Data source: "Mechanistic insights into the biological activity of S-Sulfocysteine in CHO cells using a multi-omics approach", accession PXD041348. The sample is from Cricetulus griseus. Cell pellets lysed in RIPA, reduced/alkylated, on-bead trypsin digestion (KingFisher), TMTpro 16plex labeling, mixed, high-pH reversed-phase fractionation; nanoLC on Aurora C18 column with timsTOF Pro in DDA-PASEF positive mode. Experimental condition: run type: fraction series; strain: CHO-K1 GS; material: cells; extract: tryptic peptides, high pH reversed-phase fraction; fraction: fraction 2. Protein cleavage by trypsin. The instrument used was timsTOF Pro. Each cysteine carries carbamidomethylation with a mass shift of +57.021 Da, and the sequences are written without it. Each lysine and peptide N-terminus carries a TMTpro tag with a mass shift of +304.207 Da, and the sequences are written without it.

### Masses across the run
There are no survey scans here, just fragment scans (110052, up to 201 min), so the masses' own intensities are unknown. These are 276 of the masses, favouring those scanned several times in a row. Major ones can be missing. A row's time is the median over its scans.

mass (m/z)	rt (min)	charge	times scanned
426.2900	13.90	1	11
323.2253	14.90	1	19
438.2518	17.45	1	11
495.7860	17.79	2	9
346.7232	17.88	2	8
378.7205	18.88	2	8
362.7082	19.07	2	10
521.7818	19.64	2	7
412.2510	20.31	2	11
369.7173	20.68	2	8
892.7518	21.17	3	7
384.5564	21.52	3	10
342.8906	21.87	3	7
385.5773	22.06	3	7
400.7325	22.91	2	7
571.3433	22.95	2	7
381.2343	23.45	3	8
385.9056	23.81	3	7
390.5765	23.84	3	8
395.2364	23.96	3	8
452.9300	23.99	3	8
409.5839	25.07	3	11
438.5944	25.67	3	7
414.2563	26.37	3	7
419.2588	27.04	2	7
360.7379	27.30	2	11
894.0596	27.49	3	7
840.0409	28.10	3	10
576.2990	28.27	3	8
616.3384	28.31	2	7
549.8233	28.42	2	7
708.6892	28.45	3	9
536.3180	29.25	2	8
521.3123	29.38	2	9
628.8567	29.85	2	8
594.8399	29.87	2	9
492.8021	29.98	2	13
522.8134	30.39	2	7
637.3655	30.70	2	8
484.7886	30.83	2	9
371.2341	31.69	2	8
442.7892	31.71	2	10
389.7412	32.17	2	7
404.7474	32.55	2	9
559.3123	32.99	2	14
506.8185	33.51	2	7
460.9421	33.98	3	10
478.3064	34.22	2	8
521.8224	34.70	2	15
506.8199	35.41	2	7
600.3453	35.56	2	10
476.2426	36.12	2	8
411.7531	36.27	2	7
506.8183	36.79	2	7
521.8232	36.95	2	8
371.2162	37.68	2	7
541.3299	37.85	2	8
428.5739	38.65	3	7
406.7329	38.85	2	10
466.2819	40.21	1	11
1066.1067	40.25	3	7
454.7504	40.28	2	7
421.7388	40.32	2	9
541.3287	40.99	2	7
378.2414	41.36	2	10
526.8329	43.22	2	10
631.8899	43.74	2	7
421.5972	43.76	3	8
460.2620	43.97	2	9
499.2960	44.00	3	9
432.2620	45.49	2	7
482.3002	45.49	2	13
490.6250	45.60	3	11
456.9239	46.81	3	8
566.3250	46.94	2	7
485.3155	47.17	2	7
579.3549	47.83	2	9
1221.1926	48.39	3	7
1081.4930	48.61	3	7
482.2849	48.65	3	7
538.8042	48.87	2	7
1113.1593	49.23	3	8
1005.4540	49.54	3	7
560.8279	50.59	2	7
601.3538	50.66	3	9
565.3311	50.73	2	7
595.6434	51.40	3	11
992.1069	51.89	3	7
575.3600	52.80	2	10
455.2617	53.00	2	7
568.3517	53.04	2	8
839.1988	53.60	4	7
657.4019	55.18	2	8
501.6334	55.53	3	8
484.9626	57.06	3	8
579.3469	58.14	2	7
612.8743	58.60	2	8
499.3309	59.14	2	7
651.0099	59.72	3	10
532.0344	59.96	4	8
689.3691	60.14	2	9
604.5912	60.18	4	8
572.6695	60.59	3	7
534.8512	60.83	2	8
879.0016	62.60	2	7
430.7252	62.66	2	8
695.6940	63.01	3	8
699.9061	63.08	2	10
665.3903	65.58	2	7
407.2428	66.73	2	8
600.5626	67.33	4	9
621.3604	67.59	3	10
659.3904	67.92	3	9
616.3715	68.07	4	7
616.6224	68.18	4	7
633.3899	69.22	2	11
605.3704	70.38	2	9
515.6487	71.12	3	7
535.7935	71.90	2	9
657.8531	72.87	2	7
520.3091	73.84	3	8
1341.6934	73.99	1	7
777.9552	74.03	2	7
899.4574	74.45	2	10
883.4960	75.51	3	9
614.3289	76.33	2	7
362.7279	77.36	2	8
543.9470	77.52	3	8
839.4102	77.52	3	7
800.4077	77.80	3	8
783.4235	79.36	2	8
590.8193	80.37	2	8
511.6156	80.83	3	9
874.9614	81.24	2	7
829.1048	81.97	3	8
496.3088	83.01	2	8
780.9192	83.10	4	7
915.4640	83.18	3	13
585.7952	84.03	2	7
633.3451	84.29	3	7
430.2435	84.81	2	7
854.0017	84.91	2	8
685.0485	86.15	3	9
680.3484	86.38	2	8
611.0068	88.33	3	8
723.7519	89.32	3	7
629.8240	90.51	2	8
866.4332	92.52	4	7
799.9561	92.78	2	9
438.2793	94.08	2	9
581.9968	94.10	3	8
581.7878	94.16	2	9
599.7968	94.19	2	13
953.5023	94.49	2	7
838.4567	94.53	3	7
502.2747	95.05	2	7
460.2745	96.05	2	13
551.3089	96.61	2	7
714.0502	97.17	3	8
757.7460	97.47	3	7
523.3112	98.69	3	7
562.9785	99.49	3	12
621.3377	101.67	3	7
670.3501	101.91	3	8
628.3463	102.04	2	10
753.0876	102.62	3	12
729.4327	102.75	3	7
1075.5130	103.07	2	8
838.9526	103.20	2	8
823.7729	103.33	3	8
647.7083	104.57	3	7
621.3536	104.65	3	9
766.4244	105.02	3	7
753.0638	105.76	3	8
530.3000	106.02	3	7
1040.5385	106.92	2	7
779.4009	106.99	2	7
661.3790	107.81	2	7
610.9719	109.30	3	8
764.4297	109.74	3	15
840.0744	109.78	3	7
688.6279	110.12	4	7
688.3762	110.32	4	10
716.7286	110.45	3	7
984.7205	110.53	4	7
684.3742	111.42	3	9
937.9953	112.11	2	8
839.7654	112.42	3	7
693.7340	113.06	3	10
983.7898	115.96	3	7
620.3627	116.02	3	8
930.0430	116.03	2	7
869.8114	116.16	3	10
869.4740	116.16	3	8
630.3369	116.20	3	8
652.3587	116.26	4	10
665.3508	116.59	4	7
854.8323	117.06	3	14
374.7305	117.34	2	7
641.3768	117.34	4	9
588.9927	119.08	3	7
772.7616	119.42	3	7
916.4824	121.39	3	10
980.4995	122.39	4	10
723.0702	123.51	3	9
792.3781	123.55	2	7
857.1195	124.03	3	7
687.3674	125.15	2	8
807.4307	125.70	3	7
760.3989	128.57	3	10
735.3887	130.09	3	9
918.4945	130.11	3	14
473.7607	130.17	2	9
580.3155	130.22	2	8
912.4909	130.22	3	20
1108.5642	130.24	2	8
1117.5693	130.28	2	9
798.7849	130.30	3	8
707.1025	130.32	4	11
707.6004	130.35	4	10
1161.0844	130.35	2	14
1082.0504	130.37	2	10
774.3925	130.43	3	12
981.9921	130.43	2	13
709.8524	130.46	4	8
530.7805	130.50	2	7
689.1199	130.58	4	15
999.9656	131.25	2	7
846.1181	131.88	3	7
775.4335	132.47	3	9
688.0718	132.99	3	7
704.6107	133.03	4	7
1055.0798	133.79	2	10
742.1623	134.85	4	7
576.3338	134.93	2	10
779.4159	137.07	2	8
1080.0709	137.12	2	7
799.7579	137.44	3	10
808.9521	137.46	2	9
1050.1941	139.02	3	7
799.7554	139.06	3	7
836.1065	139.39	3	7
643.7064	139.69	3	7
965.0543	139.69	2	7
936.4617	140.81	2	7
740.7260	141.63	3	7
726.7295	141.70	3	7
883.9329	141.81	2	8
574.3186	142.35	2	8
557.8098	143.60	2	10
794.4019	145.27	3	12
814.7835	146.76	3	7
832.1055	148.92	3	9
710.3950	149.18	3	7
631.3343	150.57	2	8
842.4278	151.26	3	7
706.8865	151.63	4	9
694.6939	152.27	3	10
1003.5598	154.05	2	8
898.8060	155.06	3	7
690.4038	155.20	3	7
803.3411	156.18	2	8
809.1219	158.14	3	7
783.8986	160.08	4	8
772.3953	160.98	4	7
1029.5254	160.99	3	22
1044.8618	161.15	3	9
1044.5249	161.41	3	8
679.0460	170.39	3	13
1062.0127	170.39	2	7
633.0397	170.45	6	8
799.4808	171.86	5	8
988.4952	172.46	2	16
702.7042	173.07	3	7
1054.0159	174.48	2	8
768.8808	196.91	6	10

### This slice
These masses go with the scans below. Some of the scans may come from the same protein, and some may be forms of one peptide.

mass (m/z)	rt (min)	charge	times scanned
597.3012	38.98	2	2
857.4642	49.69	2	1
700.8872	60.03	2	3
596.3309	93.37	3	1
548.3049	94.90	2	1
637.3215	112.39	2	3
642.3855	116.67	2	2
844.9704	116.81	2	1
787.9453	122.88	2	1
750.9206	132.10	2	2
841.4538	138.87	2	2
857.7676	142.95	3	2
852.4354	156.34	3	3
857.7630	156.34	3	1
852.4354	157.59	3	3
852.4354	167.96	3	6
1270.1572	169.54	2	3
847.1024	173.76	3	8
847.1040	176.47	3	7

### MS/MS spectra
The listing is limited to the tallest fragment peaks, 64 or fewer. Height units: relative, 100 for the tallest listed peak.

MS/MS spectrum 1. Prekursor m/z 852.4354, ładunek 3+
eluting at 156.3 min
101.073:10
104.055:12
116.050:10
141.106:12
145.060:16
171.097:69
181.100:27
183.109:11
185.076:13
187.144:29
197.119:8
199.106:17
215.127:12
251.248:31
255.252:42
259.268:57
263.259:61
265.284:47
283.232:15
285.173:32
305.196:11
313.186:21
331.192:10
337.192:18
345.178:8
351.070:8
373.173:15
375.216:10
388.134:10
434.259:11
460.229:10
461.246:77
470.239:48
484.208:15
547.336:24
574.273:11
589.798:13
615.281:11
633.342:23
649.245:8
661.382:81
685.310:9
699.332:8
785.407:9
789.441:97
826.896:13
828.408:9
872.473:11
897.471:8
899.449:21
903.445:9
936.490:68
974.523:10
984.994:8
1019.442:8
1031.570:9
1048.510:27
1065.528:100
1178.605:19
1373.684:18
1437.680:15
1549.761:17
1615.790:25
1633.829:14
Top hit: EINQM(+15.99)EISGDITLTSAAPTMI
Posterior probability: 0.90
Other candidates: nothing close
Fragment annotation: 1065.528: b(6); 789.441: b(4); 661.382: b(3); 461.246: y(4); 936.490: b(5); 1048.510: b(6)-NH3; 547.336: b(2); 1178.605: b(7); 1373.684: b(10)-CH4SO; 373.173: internal ISGD; 1437.680: b(10); 1633.829: b(12)-H2O; 104.055: M immonium; 434.259: b(1)

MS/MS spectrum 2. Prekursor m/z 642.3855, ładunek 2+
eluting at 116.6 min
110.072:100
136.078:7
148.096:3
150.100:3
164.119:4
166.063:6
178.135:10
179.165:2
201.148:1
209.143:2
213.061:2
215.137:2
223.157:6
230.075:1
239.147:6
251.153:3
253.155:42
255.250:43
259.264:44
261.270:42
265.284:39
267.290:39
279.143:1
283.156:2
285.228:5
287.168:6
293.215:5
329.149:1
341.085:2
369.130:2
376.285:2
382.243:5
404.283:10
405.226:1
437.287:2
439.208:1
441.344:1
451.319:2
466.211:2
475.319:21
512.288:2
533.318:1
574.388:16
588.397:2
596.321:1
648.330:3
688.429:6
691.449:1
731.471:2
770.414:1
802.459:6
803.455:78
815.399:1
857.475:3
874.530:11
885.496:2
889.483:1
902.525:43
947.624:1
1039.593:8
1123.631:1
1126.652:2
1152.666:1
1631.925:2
Top hit: VAVNDVHLL
Posterior probability: 0.99
Other candidates: nothing close
Fragment annotation: 110.072: H immonium; 803.455: b(5); 902.525: b(6); 475.319: b(2); 574.388: b(3); 874.530: a(6); 404.283: b(1); 1039.593: b(7); 688.429: b(4); 382.243: y(3); 885.496: b(6)-NH3; 376.285: a(1); 230.075: internal ND; 1152.666: b(8); 405.226: y(7)++

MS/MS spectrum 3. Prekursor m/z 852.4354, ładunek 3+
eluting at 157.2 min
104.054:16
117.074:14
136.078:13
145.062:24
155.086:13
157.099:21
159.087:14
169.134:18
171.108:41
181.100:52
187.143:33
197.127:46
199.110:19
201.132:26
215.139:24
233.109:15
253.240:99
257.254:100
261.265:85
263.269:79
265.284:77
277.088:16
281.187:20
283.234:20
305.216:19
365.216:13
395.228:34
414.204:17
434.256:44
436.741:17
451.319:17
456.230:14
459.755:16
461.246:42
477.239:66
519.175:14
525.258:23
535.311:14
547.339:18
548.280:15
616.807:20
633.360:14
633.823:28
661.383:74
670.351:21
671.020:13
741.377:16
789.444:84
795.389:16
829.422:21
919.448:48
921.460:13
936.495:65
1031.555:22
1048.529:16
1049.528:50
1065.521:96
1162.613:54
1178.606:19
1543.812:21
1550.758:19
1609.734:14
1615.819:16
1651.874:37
The same precursor as scan 1. Recurring here: that scan's b(1), b(2), b(3), b(4), b(5), b(6), b(7) and y(4).
Top hit: EINQM(+15.99)EISGDITLTSAAPTMI
Posterior probability: 0.65
Other candidates: EINQMEISGDITLTSAAPTM(+15.99)I - 0.25
Fragment annotation under the best match: 1065.521: b(6); 789.444: b(4); 661.383: b(3); 936.495: b(5); 919.448: b(5)-NH3; 434.256: b(1); 461.246: y(4); 1550.758: b(11); 305.216: intact tag; 1178.606: b(7); 547.339: b(2); 104.054: M immonium

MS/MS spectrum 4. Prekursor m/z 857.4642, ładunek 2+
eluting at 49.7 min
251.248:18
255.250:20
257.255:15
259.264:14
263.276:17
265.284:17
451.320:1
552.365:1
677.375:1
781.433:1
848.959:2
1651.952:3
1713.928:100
Top hit: VESGQQNDTK
Posterior probability: 0.90
Other candidates: nothing close
Fragment annotation: 1713.928: p; 848.959: p-NH3++; 552.365: y(2); 677.375: b(4); 781.433: y(4); 451.320: y(1)

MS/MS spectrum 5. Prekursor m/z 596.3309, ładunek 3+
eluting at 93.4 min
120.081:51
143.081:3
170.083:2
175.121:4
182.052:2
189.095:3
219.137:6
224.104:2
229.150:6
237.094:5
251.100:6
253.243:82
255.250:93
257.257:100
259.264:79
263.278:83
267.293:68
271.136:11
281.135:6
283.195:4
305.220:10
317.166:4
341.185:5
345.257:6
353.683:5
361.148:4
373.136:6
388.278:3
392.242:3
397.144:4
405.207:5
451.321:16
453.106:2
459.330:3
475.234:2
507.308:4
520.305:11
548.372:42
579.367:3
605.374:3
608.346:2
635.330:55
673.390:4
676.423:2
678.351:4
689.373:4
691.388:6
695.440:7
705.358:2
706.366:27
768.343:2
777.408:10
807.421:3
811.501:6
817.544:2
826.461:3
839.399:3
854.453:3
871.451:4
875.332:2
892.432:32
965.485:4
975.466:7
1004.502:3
Top hit: SQDAADTVFPK
Posterior probability: 0.99
Other candidates: nothing close
Fragment annotation: 635.330: b(3); 120.081: F immonium; 548.372: y(2); 892.432: b(6); 706.366: b(4); 451.321: y(1); 520.305: b(2); 777.408: b(5); 695.440: y(3); 975.466: b(7)-H2O; 373.136: internal DAAD; 689.373: y(10)-H2O++; 392.242: b(1)

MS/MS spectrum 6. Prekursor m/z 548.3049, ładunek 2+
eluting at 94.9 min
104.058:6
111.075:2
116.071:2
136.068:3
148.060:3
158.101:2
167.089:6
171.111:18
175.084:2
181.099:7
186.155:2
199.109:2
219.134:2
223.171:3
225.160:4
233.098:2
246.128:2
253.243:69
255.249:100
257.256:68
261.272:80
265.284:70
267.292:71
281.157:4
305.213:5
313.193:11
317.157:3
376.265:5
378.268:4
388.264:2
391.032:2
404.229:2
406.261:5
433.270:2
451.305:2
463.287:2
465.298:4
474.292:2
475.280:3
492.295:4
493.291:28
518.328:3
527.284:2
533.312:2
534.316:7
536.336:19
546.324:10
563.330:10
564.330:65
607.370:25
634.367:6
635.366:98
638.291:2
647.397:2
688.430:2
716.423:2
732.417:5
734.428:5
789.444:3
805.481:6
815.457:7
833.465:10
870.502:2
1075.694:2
Top hit: TSAAPTMI
Posterior probability: 0.95
Other candidates: nothing close
Fragment annotation: 635.366: b(4); 564.330: b(3); 493.291: b(2); 607.370: a(4); 536.336: a(3); 546.324: b(3)-H2O; 833.465: b(6); 815.457: b(6)-H2O; 406.261: b(1); 732.417: b(5); 305.213: intact tag; 465.298: a(2); 378.268: a(1); 475.280: b(2)-H2O

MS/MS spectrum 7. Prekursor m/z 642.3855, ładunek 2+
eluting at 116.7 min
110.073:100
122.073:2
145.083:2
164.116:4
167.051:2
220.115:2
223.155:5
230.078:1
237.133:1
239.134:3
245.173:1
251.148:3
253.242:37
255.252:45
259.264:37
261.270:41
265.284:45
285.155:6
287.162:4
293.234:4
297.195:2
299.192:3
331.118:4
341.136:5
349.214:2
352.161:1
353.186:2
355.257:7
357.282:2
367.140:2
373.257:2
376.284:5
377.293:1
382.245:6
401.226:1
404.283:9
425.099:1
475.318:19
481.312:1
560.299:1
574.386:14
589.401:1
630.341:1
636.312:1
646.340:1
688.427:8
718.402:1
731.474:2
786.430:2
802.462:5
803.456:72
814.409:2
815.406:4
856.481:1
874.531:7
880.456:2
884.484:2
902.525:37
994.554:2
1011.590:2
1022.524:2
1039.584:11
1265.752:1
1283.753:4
The same precursor as scan 2 and at about the same time. Shared peaks include that scan's b(1), b(2), b(3), b(4), b(5), b(6), b(7) and y(3).
Top hit: VAVNDVHLL
Posterior probability: 0.99
Other candidates: nothing close
Fragment annotation: 110.073: H immonium; 803.456: b(5); 902.525: b(6); 475.318: b(2); 574.386: b(3); 1039.584: b(7); 404.283: b(1); 688.427: b(4); 874.531: a(6); 382.245: y(3); 285.155: internal AVN; 223.155: internal HL-CO; 376.284: a(1); 1283.753: p; 251.148: internal HL; 1011.590: a(7); 786.430: b(5)-NH3; 481.312: y(4); 237.133: internal VH; 352.161: internal DVH; 230.078: internal ND

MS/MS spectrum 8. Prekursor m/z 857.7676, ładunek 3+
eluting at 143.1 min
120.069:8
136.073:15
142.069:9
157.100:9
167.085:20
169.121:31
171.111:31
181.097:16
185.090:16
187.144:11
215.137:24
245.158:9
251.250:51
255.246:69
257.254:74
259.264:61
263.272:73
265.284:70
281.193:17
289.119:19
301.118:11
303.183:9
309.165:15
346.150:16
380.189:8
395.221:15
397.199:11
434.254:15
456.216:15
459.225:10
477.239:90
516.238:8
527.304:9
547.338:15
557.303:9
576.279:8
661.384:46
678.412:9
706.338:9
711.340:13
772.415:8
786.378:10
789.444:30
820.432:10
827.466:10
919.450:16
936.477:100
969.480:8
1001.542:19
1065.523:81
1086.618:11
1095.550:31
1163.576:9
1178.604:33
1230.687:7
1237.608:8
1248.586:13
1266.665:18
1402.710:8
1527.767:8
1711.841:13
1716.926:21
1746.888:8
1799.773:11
Compared with scan 1, the neutral mass is about 16.00 Da heavier. Shared peaks include that scan's b(1), b(2), b(3), b(4), b(5), b(6) and b(7). Moved by the same mass: that scan's y(4) to 477.239.
Top hit: EINQM(+15.99)EISGDITLTSAAPTM(+15.99)I
Posterior probability: 0.99
Other candidates: nothing close
Fragment annotation: 936.477: b(5); 477.239: y(4); 1065.523: b(6); 661.384: b(3); 1178.604: b(7); 789.444: b(4); 215.137: y(2)-CH4SO; 919.450: b(5)-NH3; 547.338: b(2); 434.254: b(1); 459.225: y(4)-H2O; 706.338: y(7); 380.189: y(3); 772.415: b(4)-NH3; 1746.888: b(13)-H2O

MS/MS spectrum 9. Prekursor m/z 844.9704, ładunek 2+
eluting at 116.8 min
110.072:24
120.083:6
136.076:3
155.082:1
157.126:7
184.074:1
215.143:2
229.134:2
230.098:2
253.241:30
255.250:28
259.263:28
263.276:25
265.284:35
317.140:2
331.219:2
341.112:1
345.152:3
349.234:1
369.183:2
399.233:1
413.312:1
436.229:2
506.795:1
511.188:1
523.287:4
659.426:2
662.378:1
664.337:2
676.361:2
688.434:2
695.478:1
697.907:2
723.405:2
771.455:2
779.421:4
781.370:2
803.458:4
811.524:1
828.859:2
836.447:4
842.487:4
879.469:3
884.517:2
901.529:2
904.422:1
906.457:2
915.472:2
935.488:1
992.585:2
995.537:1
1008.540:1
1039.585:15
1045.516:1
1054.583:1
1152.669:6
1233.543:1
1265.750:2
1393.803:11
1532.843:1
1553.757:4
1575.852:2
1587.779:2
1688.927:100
Against scan 2, the neutral mass is about 405.17 Da heavier. The peaks in common include that scan's b(4), b(5), b(7) and b(8).
Top hit: VAVNDVHLLQYN
Posterior probability: 0.65
Other candidates: nothing close
Fragment annotation: 1688.927: p; 110.072: H immonium; 1039.585: b(7); 1393.803: b(10); 1152.669: b(8); 803.458: b(5); 836.447: p-NH3++; 136.076: Y immonium; 1265.750: b(9); 884.517: b(6)-H2O; 688.434: b(4)

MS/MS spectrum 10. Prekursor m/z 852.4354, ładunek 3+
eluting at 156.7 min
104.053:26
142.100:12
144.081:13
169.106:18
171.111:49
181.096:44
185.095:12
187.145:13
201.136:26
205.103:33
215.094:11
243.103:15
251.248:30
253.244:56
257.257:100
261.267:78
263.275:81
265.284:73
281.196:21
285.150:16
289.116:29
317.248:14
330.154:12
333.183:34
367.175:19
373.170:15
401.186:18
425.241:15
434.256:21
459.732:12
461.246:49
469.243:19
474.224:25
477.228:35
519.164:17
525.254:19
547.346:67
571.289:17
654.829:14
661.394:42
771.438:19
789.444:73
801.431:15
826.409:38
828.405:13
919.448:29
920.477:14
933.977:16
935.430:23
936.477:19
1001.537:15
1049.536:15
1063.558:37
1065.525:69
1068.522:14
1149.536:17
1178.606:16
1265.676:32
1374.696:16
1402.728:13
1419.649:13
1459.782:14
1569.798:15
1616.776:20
Same precursor as scan 1 and at about the same time. The peaks in common include that scan's b(1), b(2), b(3), b(4), b(5), b(6), b(7) and y(4).
Top hit: EINQM(+15.99)EISGDITLTSAAPTMI
Posterior probability: 0.90
Other candidates: nothing close
Fragment annotation: 789.444: b(4); 1065.525: b(6); 547.346: b(2); 461.246: y(4); 661.394: b(3); 919.448: b(5)-NH3; 104.053: M immonium; 434.256: b(1); 936.477: b(5); 771.438: b(4)-H2O; 401.186: internal APTM; 1178.606: b(7); 373.170: internal ISGD; 1419.649: b(10)-H2O

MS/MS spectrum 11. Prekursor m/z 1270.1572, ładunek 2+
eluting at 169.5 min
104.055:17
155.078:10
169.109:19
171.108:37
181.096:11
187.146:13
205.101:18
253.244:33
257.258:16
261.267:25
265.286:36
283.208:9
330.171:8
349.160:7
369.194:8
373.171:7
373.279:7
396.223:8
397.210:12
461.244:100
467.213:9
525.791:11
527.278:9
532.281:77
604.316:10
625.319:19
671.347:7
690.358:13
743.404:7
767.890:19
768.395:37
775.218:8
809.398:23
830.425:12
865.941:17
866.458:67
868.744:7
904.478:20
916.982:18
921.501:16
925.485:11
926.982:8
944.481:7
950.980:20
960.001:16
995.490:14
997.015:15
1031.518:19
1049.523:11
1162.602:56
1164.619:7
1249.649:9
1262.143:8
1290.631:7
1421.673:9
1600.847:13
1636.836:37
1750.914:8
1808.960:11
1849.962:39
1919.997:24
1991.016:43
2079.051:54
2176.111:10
Against scan 1, this peptide measures about 15.98 Da lighter. Recurring here: that scan's y(4). Shifted by that mass: scan 1's b(6) to 1049.523, b(7) to 1162.602, b(10) to 1421.673.
Top hit: EINQMEISGDITLTSAAPTMI
Posterior probability: 0.90
Other candidates: nothing close
Fragment annotation: 461.244: y(4); 532.281: y(5); 1162.602: b(7); 2079.051: b(17); 1991.016: b(16)-NH3; 1849.962: b(14); 1919.997: b(15)-NH3; 904.478: y(9); 1031.518: b(6)-H2O; 104.055: M immonium; 690.358: y(7); 1049.523: b(6); 2176.111: b(18); 1249.649: b(8); 1421.673: b(10); 373.171: internal ISGD

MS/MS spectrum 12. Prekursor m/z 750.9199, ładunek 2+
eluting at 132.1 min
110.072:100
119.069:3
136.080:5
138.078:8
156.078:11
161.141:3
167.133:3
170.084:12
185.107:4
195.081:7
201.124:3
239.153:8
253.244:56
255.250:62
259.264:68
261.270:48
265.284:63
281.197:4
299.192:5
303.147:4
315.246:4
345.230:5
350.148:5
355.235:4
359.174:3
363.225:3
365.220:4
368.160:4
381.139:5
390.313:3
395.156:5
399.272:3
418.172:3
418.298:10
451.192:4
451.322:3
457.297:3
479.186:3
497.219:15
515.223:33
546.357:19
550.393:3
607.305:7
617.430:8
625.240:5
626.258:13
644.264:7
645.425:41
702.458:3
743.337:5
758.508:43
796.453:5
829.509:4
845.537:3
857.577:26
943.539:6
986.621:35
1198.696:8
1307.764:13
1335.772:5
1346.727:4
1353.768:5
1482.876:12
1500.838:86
Top hit: IQVLVEPDHF
Posterior probability: 0.99
Other candidates: nothing close
Fragment annotation: 110.072: H immonium; 1500.838: p; 758.508: b(4); 645.425: b(3); 986.621: b(6); 515.223: y(4); 857.577: b(5); 546.357: b(2); 497.219: y(4)-H2O; 626.258: y(5)-H2O; 418.298: b(1); 1198.696: b(8); 617.430: a(3); 644.264: y(5); 350.148: internal PDH; 743.337: y(6); 303.147: y(2); 418.172: y(3); 479.186: internal EPDH

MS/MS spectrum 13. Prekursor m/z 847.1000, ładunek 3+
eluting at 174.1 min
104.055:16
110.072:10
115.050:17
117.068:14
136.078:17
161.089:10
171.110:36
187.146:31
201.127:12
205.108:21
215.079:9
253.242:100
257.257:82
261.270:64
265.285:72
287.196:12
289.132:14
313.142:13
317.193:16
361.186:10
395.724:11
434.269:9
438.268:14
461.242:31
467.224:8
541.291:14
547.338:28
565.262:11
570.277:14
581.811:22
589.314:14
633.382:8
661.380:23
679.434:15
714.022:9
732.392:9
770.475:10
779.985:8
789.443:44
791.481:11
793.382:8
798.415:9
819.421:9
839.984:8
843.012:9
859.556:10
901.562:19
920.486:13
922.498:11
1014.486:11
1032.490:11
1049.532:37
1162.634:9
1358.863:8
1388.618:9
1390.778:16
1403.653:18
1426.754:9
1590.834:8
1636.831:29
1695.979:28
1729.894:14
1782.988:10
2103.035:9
Compared with scan 1, this peptide measures about 16.01 Da lighter. Shared peaks include that scan's b(2), b(3), b(4) and y(4). Shifted by that mass: that scan's b(5) to 920.486, b(6) to 1049.532.
Top hit: EINQMEISGDITLTSAAPTMI
Posterior probability: 0.90
Other candidates: nothing close
Fragment annotation: 789.443: b(4); 1049.532: b(6); 461.242: y(4); 547.338: b(2); 661.380: b(3); 1403.653: b(10)-H2O; 104.055: M immonium; 920.486: b(5); 1032.490: b(6)-NH3; 633.382: a(3)

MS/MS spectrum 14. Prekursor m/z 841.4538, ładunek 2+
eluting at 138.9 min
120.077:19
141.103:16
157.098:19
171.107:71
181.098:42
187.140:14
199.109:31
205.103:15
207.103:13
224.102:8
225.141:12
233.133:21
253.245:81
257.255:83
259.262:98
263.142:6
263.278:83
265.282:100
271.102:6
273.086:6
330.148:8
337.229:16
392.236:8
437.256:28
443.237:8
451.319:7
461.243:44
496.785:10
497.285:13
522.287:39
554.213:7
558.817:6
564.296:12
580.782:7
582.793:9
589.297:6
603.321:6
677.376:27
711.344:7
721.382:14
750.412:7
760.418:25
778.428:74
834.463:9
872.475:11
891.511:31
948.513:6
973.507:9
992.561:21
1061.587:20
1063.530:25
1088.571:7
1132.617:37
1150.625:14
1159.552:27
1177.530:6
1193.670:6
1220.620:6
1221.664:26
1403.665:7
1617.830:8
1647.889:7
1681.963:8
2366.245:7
Relative to scan 6, this peptide measures about 586.30 Da heavier. Shifted by that mass: that scan's b(1) to 992.561 (b(7) here), b(3) to 1150.625 (b(9) here), b(4) to 1221.664 (b(10) here).
Top hit: SGDITLTSAAPTMI
Posterior probability: 0.99
Other candidates: nothing close
Fragment annotation: 778.428: b(5); 461.243: y(4); 1132.617: b(9)-H2O; 891.511: b(6); 677.376: b(4); 1221.664: b(10); 760.418: b(5)-H2O; 992.561: b(7); 1061.587: b(8)-H2O; 1150.625: b(9); 564.296: b(3); 443.237: y(4)-H2O; 330.148: internal PTM; 603.321: y(6); 263.142: y(2); 1193.670: a(10)

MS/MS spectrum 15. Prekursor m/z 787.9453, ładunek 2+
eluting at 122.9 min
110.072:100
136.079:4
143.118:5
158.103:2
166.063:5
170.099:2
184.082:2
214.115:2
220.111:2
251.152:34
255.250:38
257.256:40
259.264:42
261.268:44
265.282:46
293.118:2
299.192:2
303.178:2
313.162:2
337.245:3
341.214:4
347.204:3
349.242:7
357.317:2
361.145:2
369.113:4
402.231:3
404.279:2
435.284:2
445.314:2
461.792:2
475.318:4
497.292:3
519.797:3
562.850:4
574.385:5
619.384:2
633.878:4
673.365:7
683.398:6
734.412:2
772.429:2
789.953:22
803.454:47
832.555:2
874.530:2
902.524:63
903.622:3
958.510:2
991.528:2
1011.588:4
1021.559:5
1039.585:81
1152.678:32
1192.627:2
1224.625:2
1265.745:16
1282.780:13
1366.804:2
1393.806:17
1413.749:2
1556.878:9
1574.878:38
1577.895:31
Against scan 2, the neutral mass is about 291.12 Da heavier. Shared peaks include that scan's b(1), b(2), b(3), b(5), b(6), b(7) and b(8). Moved by the same mass: scan 2's y(3) to 673.365 (y(5) here).
Top hit: VAVNDVHLLQY
Posterior probability: 0.99
Other candidates: nothing close
Fragment annotation: 110.072: H immonium; 1039.585: b(7); 902.524: b(6); 803.454: b(5); 1574.878: p; 1152.678: b(8); 1393.806: b(10); 1265.745: b(9); 673.365: y(5); 574.385: b(3); 1021.559: b(7)-H2O; 1011.588: a(7); 475.318: b(2); 404.279: b(1); 772.429: y(6); 874.530: a(6)

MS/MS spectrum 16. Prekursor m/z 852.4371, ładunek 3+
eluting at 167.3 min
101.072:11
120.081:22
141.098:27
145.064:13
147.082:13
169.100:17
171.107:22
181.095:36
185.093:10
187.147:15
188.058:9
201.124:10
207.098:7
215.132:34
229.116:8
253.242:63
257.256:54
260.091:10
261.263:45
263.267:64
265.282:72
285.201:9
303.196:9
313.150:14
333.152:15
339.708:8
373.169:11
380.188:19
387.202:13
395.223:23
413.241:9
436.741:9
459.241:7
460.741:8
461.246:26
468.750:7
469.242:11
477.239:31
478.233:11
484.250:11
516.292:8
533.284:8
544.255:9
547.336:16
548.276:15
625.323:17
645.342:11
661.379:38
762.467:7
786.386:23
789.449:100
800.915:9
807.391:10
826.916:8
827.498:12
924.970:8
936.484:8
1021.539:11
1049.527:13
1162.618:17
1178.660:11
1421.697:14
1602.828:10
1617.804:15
Same precursor as scan 1, but 11 min later. A modification may sit on another residue here, which would move the fragments between the two sites. Shared peaks include that scan's b(2), b(3) and b(4).
Top hit: EINQMEISGDITLTSAAPTM(+15.99)I
Posterior probability: 0.99
Other candidates: nothing close
Fragment annotation: 789.449: b(4); 661.379: b(3); 477.239: y(4); 380.188: y(3); 1162.618: b(7); 547.336: b(2); 548.276: y(5); 1617.804: b(12)-H2O; 1421.697: b(10); 1049.527: b(6); 101.072: Q immonium; 1021.539: y(10); 807.391: y(8); 413.241: y(4)-CH4SO

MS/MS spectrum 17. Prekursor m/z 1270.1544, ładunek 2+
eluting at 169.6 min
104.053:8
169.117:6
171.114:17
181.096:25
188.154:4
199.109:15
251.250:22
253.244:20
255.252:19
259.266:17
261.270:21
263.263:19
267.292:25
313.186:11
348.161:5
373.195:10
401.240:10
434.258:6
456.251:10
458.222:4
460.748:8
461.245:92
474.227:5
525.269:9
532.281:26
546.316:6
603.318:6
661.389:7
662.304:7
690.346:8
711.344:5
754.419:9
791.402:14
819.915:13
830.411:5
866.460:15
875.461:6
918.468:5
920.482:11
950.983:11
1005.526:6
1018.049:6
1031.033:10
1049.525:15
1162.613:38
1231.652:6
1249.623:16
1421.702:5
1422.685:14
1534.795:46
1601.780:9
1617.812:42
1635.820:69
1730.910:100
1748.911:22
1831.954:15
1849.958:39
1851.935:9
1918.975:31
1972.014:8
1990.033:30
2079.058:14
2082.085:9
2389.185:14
Same precursor as scan 11 and at about the same time. Shared peaks include scan 11's b(7), b(8), b(10), b(14), b(17), y(4), y(5) and y(7).
Top hit: EINQMEISGDITLTSAAPTMI
Posterior probability: 0.99
Other candidates: nothing close
Fragment annotation: 1730.910: b(13)-H2O; 461.245: y(4); 1635.820: b(12); 1534.795: b(11); 1617.812: b(12)-H2O; 1849.958: b(14); 1162.613: b(7); 1918.975: b(15)-H2O; 1990.033: b(16)-H2O; 532.281: y(5); 181.096: internal PT-H2O; 1748.911: b(13); 171.114: internal PT-CO; 1249.623: b(8); 199.109: internal PT; 1049.525: b(6); 1831.954: b(14)-H2O; 791.402: y(8); 2079.058: b(17); 920.482: b(5); 104.053: M immonium; 690.346: y(7); 661.389: b(3); 1231.652: b(8)-H2O; 603.318: y(6); 434.258: b(1); 1005.526: y(10); 1421.702: b(10)

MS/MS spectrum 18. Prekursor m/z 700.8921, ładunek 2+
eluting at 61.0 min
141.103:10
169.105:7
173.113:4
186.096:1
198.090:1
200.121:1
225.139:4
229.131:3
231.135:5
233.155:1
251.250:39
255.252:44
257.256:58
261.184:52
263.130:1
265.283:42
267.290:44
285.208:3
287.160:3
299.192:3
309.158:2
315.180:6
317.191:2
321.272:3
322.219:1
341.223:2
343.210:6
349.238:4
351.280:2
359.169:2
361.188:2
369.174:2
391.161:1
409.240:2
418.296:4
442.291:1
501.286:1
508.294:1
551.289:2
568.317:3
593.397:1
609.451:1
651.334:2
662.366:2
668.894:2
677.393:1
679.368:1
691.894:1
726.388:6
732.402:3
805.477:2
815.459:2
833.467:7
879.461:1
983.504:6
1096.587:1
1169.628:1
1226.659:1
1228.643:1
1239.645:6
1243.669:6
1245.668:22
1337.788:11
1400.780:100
Top hit: LQEGTPAAPGR
Posterior probability: 0.90
Other candidates: nothing close
Fragment annotation: 1400.780: p; 833.467: b(5); 983.504: y(10); 726.388: y(8); 418.296: b(1); 568.317: y(6); 815.459: b(5)-H2O; 551.289: y(6)-NH3; 691.894: p-H2O++; 1169.628: b(9); 1226.659: b(10)

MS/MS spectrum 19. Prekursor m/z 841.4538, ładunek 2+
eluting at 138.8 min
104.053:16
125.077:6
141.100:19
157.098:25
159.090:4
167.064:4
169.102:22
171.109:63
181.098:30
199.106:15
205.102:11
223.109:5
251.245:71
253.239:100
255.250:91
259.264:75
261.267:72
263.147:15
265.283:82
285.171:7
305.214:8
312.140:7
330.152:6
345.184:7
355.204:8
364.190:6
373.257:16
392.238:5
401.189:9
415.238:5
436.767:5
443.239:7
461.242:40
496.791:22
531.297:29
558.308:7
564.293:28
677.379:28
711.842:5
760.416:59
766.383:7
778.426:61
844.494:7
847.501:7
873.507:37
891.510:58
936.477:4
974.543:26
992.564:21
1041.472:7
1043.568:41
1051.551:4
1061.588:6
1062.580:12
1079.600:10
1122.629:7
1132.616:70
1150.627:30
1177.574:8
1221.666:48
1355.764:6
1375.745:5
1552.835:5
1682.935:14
The same precursor as scan 14 and at about the same time. The peaks in common include scan 14's b(3), b(4), b(5), b(6), b(7), b(9), b(10) and y(4).
Top hit: SGDITLTSAAPTMI
Posterior probability: 0.99
Other candidates: nothing close
Fragment annotation: 1132.616: b(9)-H2O; 778.426: b(5); 760.416: b(5)-H2O; 891.510: b(6); 1221.666: b(10); 461.242: y(4); 873.507: b(6)-H2O; 1150.627: b(9); 677.379: b(4); 564.293: b(3); 974.543: b(7)-H2O; 992.564: b(7); 104.053: M immonium; 1079.600: b(8); 305.214: intact tag; 1122.629: a(9); 364.190: y(3); 1061.588: b(8)-H2O

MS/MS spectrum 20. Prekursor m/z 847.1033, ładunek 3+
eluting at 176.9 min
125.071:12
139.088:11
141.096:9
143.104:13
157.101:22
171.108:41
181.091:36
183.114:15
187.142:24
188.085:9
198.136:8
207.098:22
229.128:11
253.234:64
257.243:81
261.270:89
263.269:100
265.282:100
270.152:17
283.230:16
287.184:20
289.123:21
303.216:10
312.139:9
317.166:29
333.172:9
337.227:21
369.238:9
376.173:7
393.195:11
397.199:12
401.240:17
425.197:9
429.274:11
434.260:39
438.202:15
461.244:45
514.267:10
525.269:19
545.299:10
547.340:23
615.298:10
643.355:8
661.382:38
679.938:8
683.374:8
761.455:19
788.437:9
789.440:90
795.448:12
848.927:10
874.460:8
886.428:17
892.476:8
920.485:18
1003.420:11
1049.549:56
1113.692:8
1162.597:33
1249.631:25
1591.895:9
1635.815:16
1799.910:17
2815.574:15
The same neutral mass as scan 17, in a different charge state, but 7 min later. Shared peaks include scan 17's b(1), b(3), b(5), b(7), b(8), b(12) and y(4).
Top hit: EINQMEISGDITLTSAAPTMI
Posterior probability: 0.90
Other candidates: nothing close
Fragment annotation: 789.440: b(4); 461.244: y(4); 434.260: b(1); 661.382: b(3); 1162.597: b(7); 1249.631: b(8); 547.340: b(2); 920.485: b(5); 1635.815: b(12); 514.267: y(5)-H2O

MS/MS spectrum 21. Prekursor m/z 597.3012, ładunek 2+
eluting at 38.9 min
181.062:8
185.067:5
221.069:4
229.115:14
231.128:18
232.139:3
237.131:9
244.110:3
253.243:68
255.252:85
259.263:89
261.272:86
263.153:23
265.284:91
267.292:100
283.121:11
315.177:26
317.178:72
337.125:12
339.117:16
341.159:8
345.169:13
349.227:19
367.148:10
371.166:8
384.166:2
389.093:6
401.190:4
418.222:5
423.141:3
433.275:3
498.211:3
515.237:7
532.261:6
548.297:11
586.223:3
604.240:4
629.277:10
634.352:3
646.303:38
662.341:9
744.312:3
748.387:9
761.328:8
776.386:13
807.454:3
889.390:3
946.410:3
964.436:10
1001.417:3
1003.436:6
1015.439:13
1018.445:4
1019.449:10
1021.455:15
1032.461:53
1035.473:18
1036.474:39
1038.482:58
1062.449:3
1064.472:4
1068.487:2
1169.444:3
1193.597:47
Top hit: QDNNWGR
Posterior probability: 0.90
Other candidates: nothing close
Fragment annotation: 1193.597: p; 646.303: y(5); 776.386: b(4); 548.297: b(2); 629.277: y(5)-NH3; 662.341: b(3); 748.387: a(4); 761.328: y(6); 515.237: y(4)-NH3; 532.261: y(4); 418.222: y(3); 401.190: y(3)-NH3; 744.312: y(6)-NH3; 433.275: b(1); 634.352: a(3); 232.139: y(2)

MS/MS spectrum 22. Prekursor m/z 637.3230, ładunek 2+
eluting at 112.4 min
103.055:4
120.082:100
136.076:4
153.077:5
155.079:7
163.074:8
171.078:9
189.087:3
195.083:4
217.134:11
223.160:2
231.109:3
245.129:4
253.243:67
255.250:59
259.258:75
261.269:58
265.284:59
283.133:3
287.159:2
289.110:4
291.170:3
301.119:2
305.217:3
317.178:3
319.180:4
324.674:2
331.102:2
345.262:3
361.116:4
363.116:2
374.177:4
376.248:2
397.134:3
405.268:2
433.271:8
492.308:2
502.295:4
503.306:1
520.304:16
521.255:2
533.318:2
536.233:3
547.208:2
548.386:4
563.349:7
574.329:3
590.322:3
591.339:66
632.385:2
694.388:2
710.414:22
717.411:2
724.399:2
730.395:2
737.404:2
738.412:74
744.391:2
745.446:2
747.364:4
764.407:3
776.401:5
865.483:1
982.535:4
Top hit: QSAFPFESG
Posterior probability: 0.95
Other candidates: nothing close
Fragment annotation: 120.082: F immonium; 738.412: b(4); 591.339: b(3); 710.414: a(4); 520.304: b(2); 433.271: b(1); 163.074: y(2); 563.349: a(3); 982.535: b(6); 502.295: b(2)-H2O; 536.233: y(5); 492.308: a(2)

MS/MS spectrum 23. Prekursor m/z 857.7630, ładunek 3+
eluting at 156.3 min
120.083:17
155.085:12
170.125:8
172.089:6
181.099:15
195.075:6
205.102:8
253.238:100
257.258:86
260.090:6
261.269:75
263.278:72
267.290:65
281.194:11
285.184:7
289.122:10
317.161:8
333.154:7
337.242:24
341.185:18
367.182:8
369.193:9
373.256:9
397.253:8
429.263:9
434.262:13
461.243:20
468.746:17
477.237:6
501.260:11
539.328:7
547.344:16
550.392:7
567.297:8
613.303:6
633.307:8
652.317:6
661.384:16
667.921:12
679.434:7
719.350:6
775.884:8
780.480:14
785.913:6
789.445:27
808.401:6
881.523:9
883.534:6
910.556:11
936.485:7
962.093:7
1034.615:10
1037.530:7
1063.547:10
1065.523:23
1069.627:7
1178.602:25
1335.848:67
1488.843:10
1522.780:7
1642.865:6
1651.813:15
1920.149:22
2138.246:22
The same precursor as scan 8, but 13 min later. Recurring here: that scan's b(1), b(2), b(3), b(4), b(5), b(6), b(7) and y(4).
Top hit: EINQM(+15.99)EISGDITLTSAAPTM(+15.99)I
Posterior probability: 0.90
Other candidates: nothing close
Fragment annotation: 789.445: b(4); 1178.602: b(7); 1065.523: b(6); 661.384: b(3); 547.344: b(2); 1651.813: b(12); 434.262: b(1); 1037.530: a(6); 936.485: b(5); 477.237: y(4)
Probable second peptide in the scan: VETGVLKPGMVVTFAPVNVTTEVK, charge 4, m/z 857.76; its peaks: 550.392: y(2); 679.434: y(3); 780.480: y(4); 881.523: y(5); 1335.848: b(7); 1920.149: b(13); 2138.246: b(15)

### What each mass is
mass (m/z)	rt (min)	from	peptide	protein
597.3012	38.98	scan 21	QDNNWGR	Galectin (G3H7B3)
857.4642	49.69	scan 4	VESGQQNDTK	Tcof1
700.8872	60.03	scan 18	LQEGTPAAPGR	Tcof1
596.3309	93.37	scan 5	SQDAADTVFPK	Tcof1
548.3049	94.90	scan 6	TSAAPTMI	Galectin (G3H7B3)
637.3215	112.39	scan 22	QSAFPFESG	Galectin (G3H7B3)
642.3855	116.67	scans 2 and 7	VAVNDVHLL	Galectin (G3H7B3)
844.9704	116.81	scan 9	VAVNDVHLLQYN (uncertain)	Galectin (G3H7B3), if the peptide is right
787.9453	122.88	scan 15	VAVNDVHLLQY	Galectin (G3H7B3)
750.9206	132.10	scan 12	IQVLVEPDHF	Galectin (G3H7B3)
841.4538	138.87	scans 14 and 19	SGDITLTSAAPTMI	Galectin (G3H7B3)
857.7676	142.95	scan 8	EINQM(+15.99)EISGDITLTSAAPTM(+15.99)I	Galectin (G3H7B3)
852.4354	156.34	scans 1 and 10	EINQM(+15.99)EISGDITLTSAAPTMI	Galectin (G3H7B3)
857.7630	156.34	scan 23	EINQM(+15.99)EISGDITLTSAAPTM(+15.99)I	Galectin (G3H7B3)
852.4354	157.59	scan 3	EINQM(+15.99)EISGDITLTSAAPTMI (site uncertain)	Galectin (G3H7B3)
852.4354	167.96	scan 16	EINQMEISGDITLTSAAPTM(+15.99)I	Galectin (G3H7B3)
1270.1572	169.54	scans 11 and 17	EINQMEISGDITLTSAAPTMI	Galectin (G3H7B3)
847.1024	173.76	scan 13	EINQMEISGDITLTSAAPTMI	Galectin (G3H7B3)
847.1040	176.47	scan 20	EINQMEISGDITLTSAAPTMI	Galectin (G3H7B3)

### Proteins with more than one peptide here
- Scans 1, 2, 3, 6, 7, 8, 10, 11, 12, 13, 14, 15, 16, 17, 19, 20, 21, 22 and 23: 8 peptides of Galectin (I79_006244, G3H7B3). These scans cover residues 208-214, 218-226, 231-240, 242-252 and 261-281 of its 281 residues. Scan 9 may belong here too.
- Scans 4, 5 and 18: 3 peptides of Treacle protein isoform X2 (Tcof1, A0A9J7GTW8). These scans cover residues 252-262, 1119-1129 and 1272-1281 of its 1348 residues.